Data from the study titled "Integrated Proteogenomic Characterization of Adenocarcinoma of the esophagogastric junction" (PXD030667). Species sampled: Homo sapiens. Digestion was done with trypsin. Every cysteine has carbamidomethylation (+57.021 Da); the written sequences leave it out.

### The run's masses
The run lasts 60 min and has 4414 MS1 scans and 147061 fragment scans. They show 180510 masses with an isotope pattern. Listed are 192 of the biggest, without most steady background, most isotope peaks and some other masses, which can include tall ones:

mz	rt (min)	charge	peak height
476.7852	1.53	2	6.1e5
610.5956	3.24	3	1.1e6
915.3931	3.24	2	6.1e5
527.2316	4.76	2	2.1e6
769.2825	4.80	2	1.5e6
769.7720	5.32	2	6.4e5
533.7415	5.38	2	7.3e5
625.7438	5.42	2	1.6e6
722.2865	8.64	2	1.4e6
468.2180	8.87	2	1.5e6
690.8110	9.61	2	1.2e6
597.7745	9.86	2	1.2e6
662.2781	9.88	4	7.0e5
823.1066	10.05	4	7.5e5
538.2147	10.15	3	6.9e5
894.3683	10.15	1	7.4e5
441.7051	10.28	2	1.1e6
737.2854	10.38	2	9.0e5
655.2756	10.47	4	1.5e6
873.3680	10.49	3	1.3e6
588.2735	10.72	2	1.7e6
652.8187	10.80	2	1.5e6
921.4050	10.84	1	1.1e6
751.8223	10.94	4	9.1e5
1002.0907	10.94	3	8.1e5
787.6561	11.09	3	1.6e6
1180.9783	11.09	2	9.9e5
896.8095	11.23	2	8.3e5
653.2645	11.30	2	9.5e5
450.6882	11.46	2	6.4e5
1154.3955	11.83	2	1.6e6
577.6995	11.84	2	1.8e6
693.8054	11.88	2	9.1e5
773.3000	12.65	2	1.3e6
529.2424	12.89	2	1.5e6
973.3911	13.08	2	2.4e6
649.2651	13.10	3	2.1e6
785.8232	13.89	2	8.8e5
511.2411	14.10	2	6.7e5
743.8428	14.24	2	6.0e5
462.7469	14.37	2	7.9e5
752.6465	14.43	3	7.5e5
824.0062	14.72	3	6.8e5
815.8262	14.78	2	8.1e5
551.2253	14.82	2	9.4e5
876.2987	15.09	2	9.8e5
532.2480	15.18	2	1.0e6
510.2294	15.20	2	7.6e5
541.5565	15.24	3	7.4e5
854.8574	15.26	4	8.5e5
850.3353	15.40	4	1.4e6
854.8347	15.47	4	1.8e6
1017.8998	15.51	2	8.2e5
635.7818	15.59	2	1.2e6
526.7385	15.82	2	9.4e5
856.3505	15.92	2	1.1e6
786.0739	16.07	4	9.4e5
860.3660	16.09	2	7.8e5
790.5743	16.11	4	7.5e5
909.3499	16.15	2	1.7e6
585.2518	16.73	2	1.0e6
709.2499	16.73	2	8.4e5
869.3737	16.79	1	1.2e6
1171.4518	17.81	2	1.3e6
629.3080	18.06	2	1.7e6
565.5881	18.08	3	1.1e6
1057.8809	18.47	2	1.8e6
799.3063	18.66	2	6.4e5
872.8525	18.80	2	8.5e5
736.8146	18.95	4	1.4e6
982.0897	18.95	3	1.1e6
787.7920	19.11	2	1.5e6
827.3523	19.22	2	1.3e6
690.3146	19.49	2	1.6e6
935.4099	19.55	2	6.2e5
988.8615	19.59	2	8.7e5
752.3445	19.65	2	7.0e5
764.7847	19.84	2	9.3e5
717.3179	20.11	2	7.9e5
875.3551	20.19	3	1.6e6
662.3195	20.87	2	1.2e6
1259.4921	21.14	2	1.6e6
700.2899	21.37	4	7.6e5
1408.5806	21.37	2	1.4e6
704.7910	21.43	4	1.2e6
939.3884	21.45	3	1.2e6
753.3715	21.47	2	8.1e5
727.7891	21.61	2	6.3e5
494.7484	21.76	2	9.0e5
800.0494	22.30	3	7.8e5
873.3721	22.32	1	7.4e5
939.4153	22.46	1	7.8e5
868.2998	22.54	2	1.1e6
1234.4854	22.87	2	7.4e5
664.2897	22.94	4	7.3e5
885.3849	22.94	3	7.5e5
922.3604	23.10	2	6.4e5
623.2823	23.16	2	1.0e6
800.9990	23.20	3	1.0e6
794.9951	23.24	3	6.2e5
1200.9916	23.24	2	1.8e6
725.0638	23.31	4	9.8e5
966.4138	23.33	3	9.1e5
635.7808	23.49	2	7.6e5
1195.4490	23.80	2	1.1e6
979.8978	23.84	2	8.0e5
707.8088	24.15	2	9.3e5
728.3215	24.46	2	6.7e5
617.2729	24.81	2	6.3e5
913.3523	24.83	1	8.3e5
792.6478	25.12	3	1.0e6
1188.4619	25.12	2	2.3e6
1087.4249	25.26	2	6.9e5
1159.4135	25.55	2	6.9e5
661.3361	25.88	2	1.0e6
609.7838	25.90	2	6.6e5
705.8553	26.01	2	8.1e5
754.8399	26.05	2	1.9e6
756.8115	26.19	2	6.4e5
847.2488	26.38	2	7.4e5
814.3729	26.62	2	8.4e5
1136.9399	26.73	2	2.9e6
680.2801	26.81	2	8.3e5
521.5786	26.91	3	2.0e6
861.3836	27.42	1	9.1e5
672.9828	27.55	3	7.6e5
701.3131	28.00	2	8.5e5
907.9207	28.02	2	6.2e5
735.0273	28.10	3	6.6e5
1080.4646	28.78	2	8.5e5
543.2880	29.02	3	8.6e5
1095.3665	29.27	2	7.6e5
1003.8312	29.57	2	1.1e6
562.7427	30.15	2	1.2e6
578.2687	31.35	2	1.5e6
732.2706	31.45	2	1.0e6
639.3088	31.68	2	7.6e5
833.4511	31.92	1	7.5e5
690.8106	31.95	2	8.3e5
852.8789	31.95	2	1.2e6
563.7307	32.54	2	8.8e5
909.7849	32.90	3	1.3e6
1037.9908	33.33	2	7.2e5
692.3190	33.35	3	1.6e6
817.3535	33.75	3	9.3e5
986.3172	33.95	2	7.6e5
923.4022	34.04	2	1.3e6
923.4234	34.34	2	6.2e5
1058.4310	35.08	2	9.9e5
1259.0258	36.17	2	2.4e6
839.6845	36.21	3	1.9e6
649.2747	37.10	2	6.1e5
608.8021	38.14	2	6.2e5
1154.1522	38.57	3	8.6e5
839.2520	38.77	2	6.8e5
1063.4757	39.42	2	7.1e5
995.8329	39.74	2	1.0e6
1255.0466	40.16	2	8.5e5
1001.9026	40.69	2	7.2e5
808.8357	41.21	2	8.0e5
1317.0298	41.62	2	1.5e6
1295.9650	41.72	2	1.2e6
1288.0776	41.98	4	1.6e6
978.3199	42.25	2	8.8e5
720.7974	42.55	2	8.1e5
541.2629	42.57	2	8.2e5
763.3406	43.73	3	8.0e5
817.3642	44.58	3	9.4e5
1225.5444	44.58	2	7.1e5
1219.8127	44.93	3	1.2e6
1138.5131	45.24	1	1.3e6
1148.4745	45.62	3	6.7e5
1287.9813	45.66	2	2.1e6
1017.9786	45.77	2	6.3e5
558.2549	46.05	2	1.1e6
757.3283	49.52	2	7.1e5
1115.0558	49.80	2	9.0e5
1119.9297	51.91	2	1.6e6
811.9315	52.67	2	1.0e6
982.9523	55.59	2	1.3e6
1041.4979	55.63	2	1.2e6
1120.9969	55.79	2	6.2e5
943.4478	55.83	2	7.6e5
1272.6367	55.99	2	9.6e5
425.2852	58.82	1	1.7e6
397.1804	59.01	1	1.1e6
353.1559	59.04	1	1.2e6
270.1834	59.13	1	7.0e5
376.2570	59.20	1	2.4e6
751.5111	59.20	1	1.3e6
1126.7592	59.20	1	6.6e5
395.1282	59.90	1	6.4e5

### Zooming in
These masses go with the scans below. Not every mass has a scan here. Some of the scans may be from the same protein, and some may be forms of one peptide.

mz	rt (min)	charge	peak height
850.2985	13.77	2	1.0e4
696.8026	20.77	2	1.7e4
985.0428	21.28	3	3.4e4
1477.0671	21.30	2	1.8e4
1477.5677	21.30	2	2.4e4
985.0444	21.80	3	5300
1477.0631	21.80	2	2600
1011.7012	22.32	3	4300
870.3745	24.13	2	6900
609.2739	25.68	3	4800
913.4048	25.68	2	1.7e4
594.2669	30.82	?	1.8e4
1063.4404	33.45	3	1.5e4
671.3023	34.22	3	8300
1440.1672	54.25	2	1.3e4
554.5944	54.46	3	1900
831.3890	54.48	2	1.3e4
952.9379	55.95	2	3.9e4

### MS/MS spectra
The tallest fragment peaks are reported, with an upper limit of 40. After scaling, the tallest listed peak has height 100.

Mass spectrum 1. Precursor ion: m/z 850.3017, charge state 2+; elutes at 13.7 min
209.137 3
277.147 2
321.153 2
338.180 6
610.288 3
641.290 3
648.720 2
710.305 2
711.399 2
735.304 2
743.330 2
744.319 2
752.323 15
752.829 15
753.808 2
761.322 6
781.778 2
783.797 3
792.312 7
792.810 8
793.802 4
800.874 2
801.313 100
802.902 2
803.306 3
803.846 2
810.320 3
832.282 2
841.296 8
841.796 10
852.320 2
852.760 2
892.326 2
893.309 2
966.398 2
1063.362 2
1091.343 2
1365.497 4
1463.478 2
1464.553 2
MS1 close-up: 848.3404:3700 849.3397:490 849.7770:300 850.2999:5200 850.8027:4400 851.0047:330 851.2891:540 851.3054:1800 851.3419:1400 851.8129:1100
Fragment matches: a2 at 209.137 | y2-NH3 at 321.153 | b3 at 338.180 | b6 at 610.288 | y5 at 641.290 | y6-H3PO4 at 710.305 | y13++ at 781.778 | parent-H3PO4++ at 801.313 | parent-H2O++ at 841.296 | parent-NH3++ at 841.796 | b8 at 892.326 | y9-H3PO4 at 1063.362 | y12-H3PO4 at 1365.497 | y12 at 1463.478 | y13-H3PO4 at 1464.553
Putative peptide: HVTSNAS[+79.9663]DS[+79.9663]ESSYR
ID confidence: toss-up
Could also be: HVTSNAS[+79.9663]DSESS[+79.9663]YR [long shot]; HVTSNAS[+79.9663]DSES[+79.9663]SYR [long shot]

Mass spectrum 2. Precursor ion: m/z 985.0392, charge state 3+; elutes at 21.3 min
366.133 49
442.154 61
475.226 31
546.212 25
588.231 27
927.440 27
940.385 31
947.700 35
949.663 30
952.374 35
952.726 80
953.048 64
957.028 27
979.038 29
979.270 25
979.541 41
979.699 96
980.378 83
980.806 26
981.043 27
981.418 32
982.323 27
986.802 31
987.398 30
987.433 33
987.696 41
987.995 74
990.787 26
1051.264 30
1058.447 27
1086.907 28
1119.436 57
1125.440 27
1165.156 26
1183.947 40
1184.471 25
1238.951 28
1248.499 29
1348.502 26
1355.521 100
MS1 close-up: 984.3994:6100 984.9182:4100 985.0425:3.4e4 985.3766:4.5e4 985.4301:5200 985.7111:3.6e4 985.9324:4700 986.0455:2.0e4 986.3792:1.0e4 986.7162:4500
Fragment matches: b4-H2O at 442.154 | b5 at 588.231 | parent-H3PO4+++ at 952.374 | parent-H2O+++ at 979.038 | y11-H3PO4 at 1184.471 | y22-NH3++ at 1238.951 | y24++ at 1355.521
Putative peptide: DQSEQETSDADQHVTSNAS[+79.9663]DSESSYR
ID confidence: long shot
Could also be: DQSEQETSDADQHVTSNASDS[+79.9663]ESSYR [long shot]; DQSEQETSDADQHVTSNASDSES[+79.9663]SYR [long shot]; DQSEQETSDADQHVTSNASDSESS[+79.9663]YR [long shot]

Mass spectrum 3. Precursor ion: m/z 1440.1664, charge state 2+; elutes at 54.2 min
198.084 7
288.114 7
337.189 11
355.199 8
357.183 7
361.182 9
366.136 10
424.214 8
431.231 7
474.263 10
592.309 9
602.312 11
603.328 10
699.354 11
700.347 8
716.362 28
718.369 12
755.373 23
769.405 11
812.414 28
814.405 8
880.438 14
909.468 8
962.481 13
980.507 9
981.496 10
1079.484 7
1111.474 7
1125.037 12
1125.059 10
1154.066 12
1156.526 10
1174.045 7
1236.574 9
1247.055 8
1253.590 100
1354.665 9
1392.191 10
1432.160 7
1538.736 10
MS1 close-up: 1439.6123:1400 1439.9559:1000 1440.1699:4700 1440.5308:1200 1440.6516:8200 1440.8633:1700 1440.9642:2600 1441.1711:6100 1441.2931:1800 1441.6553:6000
Fragment matches: y3 at 361.182 | y4 at 474.263 | y5 at 602.312 | y6 at 716.362 | b9-H3PO4 at 812.414 | b10-H3PO4 at 909.468 | b11-H3PO4 at 980.507 | y20-H3PO4++ at 1125.059 | y9 at 1156.526 | y20++ at 1174.045 | y10-NH3 at 1236.574 | y10 at 1253.590
Putative peptide: TSSISGPLS[+79.9663]PAYTGQVPYNYNQLEGR
ID confidence: likely
Could also be: TSSISGPLSPAYT[+79.9663]GQVPYNYNQLEGR [long shot]

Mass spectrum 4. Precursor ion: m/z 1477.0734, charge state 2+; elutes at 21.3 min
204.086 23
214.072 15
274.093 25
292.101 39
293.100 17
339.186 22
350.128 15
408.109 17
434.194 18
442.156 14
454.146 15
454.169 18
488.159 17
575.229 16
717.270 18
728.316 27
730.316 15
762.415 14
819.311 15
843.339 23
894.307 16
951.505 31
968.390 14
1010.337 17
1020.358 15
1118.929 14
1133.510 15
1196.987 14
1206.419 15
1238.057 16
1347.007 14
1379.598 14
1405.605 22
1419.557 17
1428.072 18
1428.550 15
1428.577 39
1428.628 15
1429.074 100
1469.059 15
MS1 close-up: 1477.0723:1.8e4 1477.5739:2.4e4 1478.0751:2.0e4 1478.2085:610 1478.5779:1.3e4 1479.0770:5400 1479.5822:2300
Fragment matches: b4-H2O at 442.156 | b6 at 717.270 | y6 at 728.316 | y7 at 843.339 | y8 at 1010.337 | b9 at 1020.358 | y20++ at 1118.929 | b11 at 1206.419 | y24-NH3++ at 1347.007 | y25++ at 1419.557 | parent-H3PO4++ at 1428.072 | parent-H3PO4++ 13C at 1428.577 | parent-H3PO4++ 13C2 at 1429.074
Putative peptide: DQSEQETSDADQHVTSNAS[+79.9663]DSESSYR
ID confidence: toss-up
Could also be: DQSEQETSDADQHVTS[+79.9663]NASDSESSYR [long shot]; DQSEQETSDADQHVT[+79.9663]SNASDSESSYR [long shot]

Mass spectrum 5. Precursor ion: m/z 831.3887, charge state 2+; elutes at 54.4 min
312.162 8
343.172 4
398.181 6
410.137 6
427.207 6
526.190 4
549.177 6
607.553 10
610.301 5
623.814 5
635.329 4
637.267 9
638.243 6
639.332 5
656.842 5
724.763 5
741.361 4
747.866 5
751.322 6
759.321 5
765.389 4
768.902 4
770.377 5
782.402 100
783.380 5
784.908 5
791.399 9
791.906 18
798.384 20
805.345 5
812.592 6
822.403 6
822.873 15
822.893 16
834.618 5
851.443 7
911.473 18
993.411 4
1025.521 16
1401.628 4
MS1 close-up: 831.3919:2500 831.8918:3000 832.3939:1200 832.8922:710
Fragment matches: b4-H3PO4 at 312.162 | b4 at 410.137 | y5-NH3 at 610.301 | b7 at 637.267 | y6 at 741.361 | b8 at 751.322 | parent-H3PO4++ at 782.402 | y7 at 798.384 | parent-H2O++ at 822.403 | parent-NH3++ at 822.873 | y8 at 911.473 | y9 at 1025.521 | y13-H2O at 1401.628
Putative peptide: GKGS[+79.9663]GGLNLGNFFASR
ID confidence: very likely

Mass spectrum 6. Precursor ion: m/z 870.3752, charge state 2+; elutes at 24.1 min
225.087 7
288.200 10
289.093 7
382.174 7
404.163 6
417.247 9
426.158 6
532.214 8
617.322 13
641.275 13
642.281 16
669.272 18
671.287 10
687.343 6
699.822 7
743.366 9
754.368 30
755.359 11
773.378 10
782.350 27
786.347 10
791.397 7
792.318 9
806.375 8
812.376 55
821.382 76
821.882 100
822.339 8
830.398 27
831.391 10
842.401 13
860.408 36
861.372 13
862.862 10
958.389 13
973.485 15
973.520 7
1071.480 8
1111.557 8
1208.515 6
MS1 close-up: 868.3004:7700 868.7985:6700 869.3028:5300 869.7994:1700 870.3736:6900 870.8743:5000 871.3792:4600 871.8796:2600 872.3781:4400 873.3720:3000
Fragment matches: y2 at 288.200 | CQ internal at 289.093 | b4 at 404.163 | y3 at 417.247 | b5 at 532.214 | y5 at 617.322 | a6 at 641.275 | b6 at 669.272 | y12-H3PO4++ at 699.822 | y7-H3PO4 at 773.378 | b7 at 782.350 | y13++ at 792.318 | parent-H3PO4++ at 821.382 | parent-H3PO4++ 13C at 821.882 | y8-H3PO4 at 860.408 | parent-H2O++ at 861.372 | y8 at 958.389 | y9-H3PO4 at 973.485 | y9 at 1071.480 | y10 at 1208.515
Putative peptide: VGSCQHLSSS[+79.9663]AEELR
ID confidence: toss-up
Could also be: VGSCQHLSS[+79.9663]SAEELR [long shot]; VGSCQHLS[+79.9663]SSAEELR [long shot]

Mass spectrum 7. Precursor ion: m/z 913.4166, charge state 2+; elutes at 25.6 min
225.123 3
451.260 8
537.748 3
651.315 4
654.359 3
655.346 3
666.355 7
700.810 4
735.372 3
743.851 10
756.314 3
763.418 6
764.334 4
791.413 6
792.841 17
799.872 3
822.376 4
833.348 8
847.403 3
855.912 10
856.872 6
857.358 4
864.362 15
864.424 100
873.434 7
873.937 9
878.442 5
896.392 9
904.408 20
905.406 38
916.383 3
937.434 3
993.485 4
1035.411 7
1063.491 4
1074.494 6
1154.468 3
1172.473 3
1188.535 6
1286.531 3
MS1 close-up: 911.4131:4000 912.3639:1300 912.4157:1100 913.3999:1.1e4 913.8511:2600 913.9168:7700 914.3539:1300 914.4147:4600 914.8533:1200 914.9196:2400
Fragment matches: b2-NH3 at 225.123 | y3 at 451.260 | y9-H3PO4++ at 537.748 | y11-H3PO4++ at 651.315 | b6 at 654.359 | y5 at 666.355 | y6-H3PO4 at 735.372 | y13-H3PO4++ at 743.851 | a7 at 763.418 | y12++ at 764.334 | b7 at 791.413 | y13++ at 792.841 | y6 at 833.348 | y14++ at 856.872 | parent-H3PO4++ at 864.424 | b8 at 878.442 | parent-H2O++ at 904.408 | y8-H3PO4 at 937.434 | b9 at 993.485 | y8 at 1035.411 | y9-H3PO4 at 1074.494 | y9-H2O at 1154.468 | y9 at 1172.473 | y10-H3PO4 at 1188.535 | y10 at 1286.531
Putative peptide: IQGQLNHSDS[+79.9663]SQYIR
ID confidence: very likely

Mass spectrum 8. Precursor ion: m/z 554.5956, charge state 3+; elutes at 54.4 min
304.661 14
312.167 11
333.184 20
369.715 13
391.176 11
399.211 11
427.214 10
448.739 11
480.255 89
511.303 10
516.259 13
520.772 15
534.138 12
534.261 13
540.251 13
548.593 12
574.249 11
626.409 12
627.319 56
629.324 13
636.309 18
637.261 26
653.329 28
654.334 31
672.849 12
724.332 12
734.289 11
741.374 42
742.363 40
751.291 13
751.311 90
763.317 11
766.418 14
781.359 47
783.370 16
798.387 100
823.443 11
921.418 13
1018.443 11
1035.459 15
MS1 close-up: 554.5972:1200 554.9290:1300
Same neutral mass as scan 5, at another charge and at about the same time. Recurring here: that scan's b7, b8, y6 and y7.
Fragment matches: b4-H3PO4 at 312.167 | y3 at 333.184 | y4 at 480.255 | parent-H2O+++ at 548.593 | y5 at 627.319 | b7 at 637.261 | b8-H3PO4 at 653.329 | y6-NH3 at 724.332 | b8-NH3 at 734.289 | y6 at 741.374 | b8 at 751.311 | b9-H3PO4 at 766.418 | y7-NH3 at 781.359 | y7 at 798.387 | b10-H3PO4 at 823.443 | b10 at 921.418 | b11-NH3 at 1018.443 | b11 at 1035.459
Putative peptide: GKGS[+79.9663]GGLNLGNFFASR
ID confidence: near certain

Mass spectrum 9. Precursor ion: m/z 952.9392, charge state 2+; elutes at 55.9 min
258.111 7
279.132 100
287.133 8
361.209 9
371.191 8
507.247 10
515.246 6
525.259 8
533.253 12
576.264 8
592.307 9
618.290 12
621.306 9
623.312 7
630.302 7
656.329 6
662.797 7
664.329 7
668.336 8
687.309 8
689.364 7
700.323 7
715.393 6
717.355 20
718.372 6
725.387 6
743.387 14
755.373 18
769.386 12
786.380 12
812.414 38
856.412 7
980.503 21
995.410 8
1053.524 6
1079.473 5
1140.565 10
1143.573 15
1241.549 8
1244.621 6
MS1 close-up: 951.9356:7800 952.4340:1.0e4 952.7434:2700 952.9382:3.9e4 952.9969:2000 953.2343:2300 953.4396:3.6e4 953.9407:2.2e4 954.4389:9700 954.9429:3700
Fragment matches: b3-H2O at 258.111 | y2 at 279.132 | TGQ internal at 287.133 | b4-H2O at 371.191 | b6-H2O at 515.246 | b6 at 533.253 | b7 at 630.302 | y6 at 664.329 | a8 at 715.393 | b8-H2O at 725.387 | b8 at 743.387 | b9-H3PO4 at 812.414 | b11-H3PO4 at 980.503 | b12-H3PO4 at 1143.573 | b12 at 1241.549 | b13-H3PO4 at 1244.621
Putative peptide: TSSISGPLS[+79.9663]PAYTGQVPY
ID confidence: very likely

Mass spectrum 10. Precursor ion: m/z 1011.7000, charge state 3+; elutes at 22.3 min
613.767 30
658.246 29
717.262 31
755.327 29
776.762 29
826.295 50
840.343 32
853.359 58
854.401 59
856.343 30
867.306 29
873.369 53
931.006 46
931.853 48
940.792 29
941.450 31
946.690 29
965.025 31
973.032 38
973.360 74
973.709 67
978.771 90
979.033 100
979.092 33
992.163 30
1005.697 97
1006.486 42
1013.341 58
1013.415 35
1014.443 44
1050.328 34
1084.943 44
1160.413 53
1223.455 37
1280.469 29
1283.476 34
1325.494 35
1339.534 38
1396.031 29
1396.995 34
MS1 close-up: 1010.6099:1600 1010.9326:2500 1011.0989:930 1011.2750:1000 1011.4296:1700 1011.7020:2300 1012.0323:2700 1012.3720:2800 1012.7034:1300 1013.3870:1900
Fragment matches: no ion series assigned
Putative peptide: unknown

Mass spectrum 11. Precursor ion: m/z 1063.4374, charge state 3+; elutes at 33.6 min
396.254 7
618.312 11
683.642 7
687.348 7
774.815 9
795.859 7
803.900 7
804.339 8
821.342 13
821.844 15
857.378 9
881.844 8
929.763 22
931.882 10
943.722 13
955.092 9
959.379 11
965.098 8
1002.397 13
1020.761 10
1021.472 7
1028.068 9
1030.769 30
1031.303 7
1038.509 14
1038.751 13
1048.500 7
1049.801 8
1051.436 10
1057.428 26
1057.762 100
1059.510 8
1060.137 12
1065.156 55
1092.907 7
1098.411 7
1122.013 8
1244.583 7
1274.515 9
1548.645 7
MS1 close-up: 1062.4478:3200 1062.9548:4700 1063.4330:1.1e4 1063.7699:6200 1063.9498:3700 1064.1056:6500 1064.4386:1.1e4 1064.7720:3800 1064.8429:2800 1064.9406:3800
Fragment matches: b13++ at 774.815 | y24+++ at 943.722 | parent-H3PO4+++ at 1030.769 | parent-H2O+++ at 1057.428 | parent-NH3+++ at 1057.762 | b13 at 1548.645
Putative peptide: ETEGEEQSQYMHVGSCQHLS[+79.9663]SSAEELR
ID confidence: long shot
Could also be: ETEGEEQSQYMHVGSCQHLSS[+79.9663]SAEELR [long shot]; ETEGEEQSQYMHVGSCQHLSSS[+79.9663]AEELR [long shot]

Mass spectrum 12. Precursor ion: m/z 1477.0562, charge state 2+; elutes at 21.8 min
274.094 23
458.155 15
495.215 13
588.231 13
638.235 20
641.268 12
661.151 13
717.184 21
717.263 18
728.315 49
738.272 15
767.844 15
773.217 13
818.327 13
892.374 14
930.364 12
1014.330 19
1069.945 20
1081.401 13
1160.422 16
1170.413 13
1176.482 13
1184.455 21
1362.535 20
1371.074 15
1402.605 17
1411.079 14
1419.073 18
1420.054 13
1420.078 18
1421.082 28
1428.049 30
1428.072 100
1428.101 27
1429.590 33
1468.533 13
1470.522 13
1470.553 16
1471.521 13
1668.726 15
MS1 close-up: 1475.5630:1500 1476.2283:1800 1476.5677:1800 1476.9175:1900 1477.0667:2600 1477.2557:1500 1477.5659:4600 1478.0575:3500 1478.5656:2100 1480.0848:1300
Fragment matches: y4-NH3 at 495.215 | b5 at 588.231 | b6 at 717.263 | y6 at 728.315 | b7 at 818.327 | y8 at 930.364 | y20-H3PO4++ at 1069.945 | y13 at 1402.605 | parent-H3PO4++ at 1428.072 | parent-NH3++ at 1468.533
Putative peptide: DQSEQETS[+79.9663]DADQHVTSNASDSESSYR
ID confidence: toss-up
Could also be: DQSEQET[+79.9663]SDADQHVTSNASDSESSYR [long shot]

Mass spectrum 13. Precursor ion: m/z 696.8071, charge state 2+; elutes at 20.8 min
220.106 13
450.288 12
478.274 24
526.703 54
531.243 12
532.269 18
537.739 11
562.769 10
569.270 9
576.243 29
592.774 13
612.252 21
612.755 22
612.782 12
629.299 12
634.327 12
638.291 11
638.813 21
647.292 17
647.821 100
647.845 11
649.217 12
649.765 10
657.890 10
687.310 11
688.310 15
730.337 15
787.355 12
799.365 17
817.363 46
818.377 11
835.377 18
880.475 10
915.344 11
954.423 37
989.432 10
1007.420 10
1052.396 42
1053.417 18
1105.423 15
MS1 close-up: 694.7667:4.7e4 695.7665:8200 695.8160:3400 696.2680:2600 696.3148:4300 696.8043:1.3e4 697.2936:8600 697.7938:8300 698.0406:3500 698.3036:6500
Fragment matches: b5 at 478.274 | y8++ at 526.703 | y4 at 532.269 | y10-H3PO4++ at 562.769 | y9++ at 576.243 | b7-H3PO4 at 634.327 | parent-H3PO4++ at 647.821 | y6-H3PO4 at 730.337 | y7-H3PO4 at 817.363 | y7 at 915.344 | y8-H3PO4 at 954.423 | y8 at 1052.396 | b10 at 1105.423
Putative peptide: VAAVHSS[+79.9663]EEDLR
ID confidence: very likely
Could also be: VAAVHS[+79.9663]SEEDLR [long shot]

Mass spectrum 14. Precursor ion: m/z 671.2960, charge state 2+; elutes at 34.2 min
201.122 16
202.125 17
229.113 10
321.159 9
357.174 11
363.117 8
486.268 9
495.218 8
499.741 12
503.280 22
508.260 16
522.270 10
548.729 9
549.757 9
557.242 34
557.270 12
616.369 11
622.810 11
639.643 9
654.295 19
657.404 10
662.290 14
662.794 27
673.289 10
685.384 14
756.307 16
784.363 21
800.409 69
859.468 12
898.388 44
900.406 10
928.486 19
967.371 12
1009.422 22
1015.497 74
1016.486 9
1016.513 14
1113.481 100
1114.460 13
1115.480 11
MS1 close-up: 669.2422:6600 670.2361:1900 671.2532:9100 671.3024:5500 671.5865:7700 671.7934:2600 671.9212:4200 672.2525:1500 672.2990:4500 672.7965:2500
Fragment matches: a2 at 201.122 | LQD internal at 357.174 | y4 at 503.280 | y9-NH3++ at 548.729 | y9++ at 557.242 | y5 at 616.369 | parent-H2O++ at 662.290 | y6-H3PO4 at 685.384 | y7-H3PO4 at 800.409 | y7 at 898.388 | b8 at 967.371 | y8-NH3 at 1009.422 | y9-H3PO4 at 1015.497 | y9 at 1113.481
Putative peptide: DISQDS[+79.9663]LQDIK
ID confidence: near certain

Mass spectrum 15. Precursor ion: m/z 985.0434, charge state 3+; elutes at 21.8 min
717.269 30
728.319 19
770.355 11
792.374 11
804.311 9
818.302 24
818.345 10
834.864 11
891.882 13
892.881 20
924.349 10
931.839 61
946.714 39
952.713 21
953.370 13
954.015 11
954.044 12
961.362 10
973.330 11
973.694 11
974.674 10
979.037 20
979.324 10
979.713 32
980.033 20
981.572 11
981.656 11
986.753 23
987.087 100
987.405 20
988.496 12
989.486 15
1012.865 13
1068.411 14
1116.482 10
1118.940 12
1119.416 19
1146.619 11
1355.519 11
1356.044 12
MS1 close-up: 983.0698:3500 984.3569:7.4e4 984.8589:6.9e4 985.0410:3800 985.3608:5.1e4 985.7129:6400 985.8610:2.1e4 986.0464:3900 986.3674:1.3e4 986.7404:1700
Fragment matches: b6 at 717.269 | y6 at 728.319 | parent-H2O+++ at 979.037 | y19++ at 1068.411 | y20++ at 1118.940 | y24++ at 1355.519
Putative peptide: DQSEQETSDADQHVTSNAS[+79.9663]DSESSYR
ID confidence: toss-up
Could also be: DQSEQETSDADQHVTS[+79.9663]NASDSESSYR [long shot]

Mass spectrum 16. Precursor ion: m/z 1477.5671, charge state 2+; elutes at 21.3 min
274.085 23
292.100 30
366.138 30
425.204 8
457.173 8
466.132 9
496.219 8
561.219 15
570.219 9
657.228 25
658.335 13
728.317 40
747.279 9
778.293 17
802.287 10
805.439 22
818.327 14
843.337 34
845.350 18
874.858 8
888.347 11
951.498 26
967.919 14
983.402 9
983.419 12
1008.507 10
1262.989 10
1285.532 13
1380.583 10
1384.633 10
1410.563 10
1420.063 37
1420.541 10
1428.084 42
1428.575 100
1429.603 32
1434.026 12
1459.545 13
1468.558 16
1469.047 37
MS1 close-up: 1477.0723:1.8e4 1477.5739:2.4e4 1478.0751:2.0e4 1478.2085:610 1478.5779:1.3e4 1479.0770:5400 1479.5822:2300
Fragment matches: b5-H2O at 570.219 | y6 at 728.317 | b7 at 818.327 | y7 at 843.337 | y9-H3PO4 at 983.402 | y12-H3PO4 at 1285.532 | y25-H2O++ at 1410.563 | parent-H3PO4++ at 1428.084 | parent-H3PO4++ 13C at 1428.575 | parent-NH3++ at 1468.558 | parent-NH3++ 13C at 1469.047
Putative peptide: DQSEQETSDADQHVTSNAS[+79.9663]DSESSYR selected as M+1
ID confidence: toss-up
Could also be: DQSEQETSDADQHVTS[+79.9663]NASDSESSYR selected as M+1 [long shot]; DQSEQETSDADQHVT[+79.9663]SNASDSESSYR selected as M+1 [long shot]

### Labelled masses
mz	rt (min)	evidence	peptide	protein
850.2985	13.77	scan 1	HVTSNAS[+79.9663]DS[+79.9663]ESSYR (site uncertain)	DLG1 (or a close relative)
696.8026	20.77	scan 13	VAAVHSS[+79.9663]EEDLR (site uncertain)	MADD
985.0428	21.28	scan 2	DQSEQETSDADQHVTSNAS[+79.9663]DSESSYR (only a guess)	DLG1, if the peptide is right
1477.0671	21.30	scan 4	DQSEQETSDADQHVTSNAS[+79.9663]DSESSYR (site uncertain)	DLG1
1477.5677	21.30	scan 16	DQSEQETSDADQHVTSNAS[+79.9663]DSESSYR selected as M+1 (only a guess)	DLG1, if the peptide is right
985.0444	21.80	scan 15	DQSEQETSDADQHVTSNAS[+79.9663]DSESSYR (only a guess)	DLG1, if the peptide is right
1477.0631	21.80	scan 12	DQSEQETS[+79.9663]DADQHVTSNASDSESSYR (only a guess)	DLG1, if the peptide is right
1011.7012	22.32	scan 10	no label	-
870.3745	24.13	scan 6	VGSCQHLSSS[+79.9663]AEELR (site uncertain)	KCNA3
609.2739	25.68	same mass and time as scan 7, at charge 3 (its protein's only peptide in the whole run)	IQGQLNHSDS[+79.9663]SQYIR	EVI5L (rests on one peptide)
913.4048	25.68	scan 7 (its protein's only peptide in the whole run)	IQGQLNHSDS[+79.9663]SQYIR	EVI5L (rests on one peptide)
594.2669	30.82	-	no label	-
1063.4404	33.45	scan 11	ETEGEEQSQYMHVGSCQHLS[+79.9663]SSAEELR (only a guess)	KCNA3, if the peptide is right
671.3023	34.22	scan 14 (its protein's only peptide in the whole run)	DISQDS[+79.9663]LQDIK	ARIH1 (rests on one peptide)
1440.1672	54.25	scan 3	TSSISGPLS[+79.9663]PAYTGQVPYNYNQLEGR (uncertain)	SPTBN1, if the peptide is right
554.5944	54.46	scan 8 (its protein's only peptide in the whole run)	GKGS[+79.9663]GGLNLGNFFASR	PAM (rests on one peptide)
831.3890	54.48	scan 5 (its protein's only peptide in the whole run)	GKGS[+79.9663]GGLNLGNFFASR	PAM (rests on one peptide)
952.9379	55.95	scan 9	TSSISGPLS[+79.9663]PAYTGQVPY	SPTBN1

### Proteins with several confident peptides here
- Scans 1 and 4: 2 peptides of Isoform 2 of Disks large homolog 1 (DLG1, Q12959-2). These scans cover residues 691-716 of its 926 residues. 1 of the peptides could also come from a close relative. Scans 2, 12, 15 and 16 may belong here too.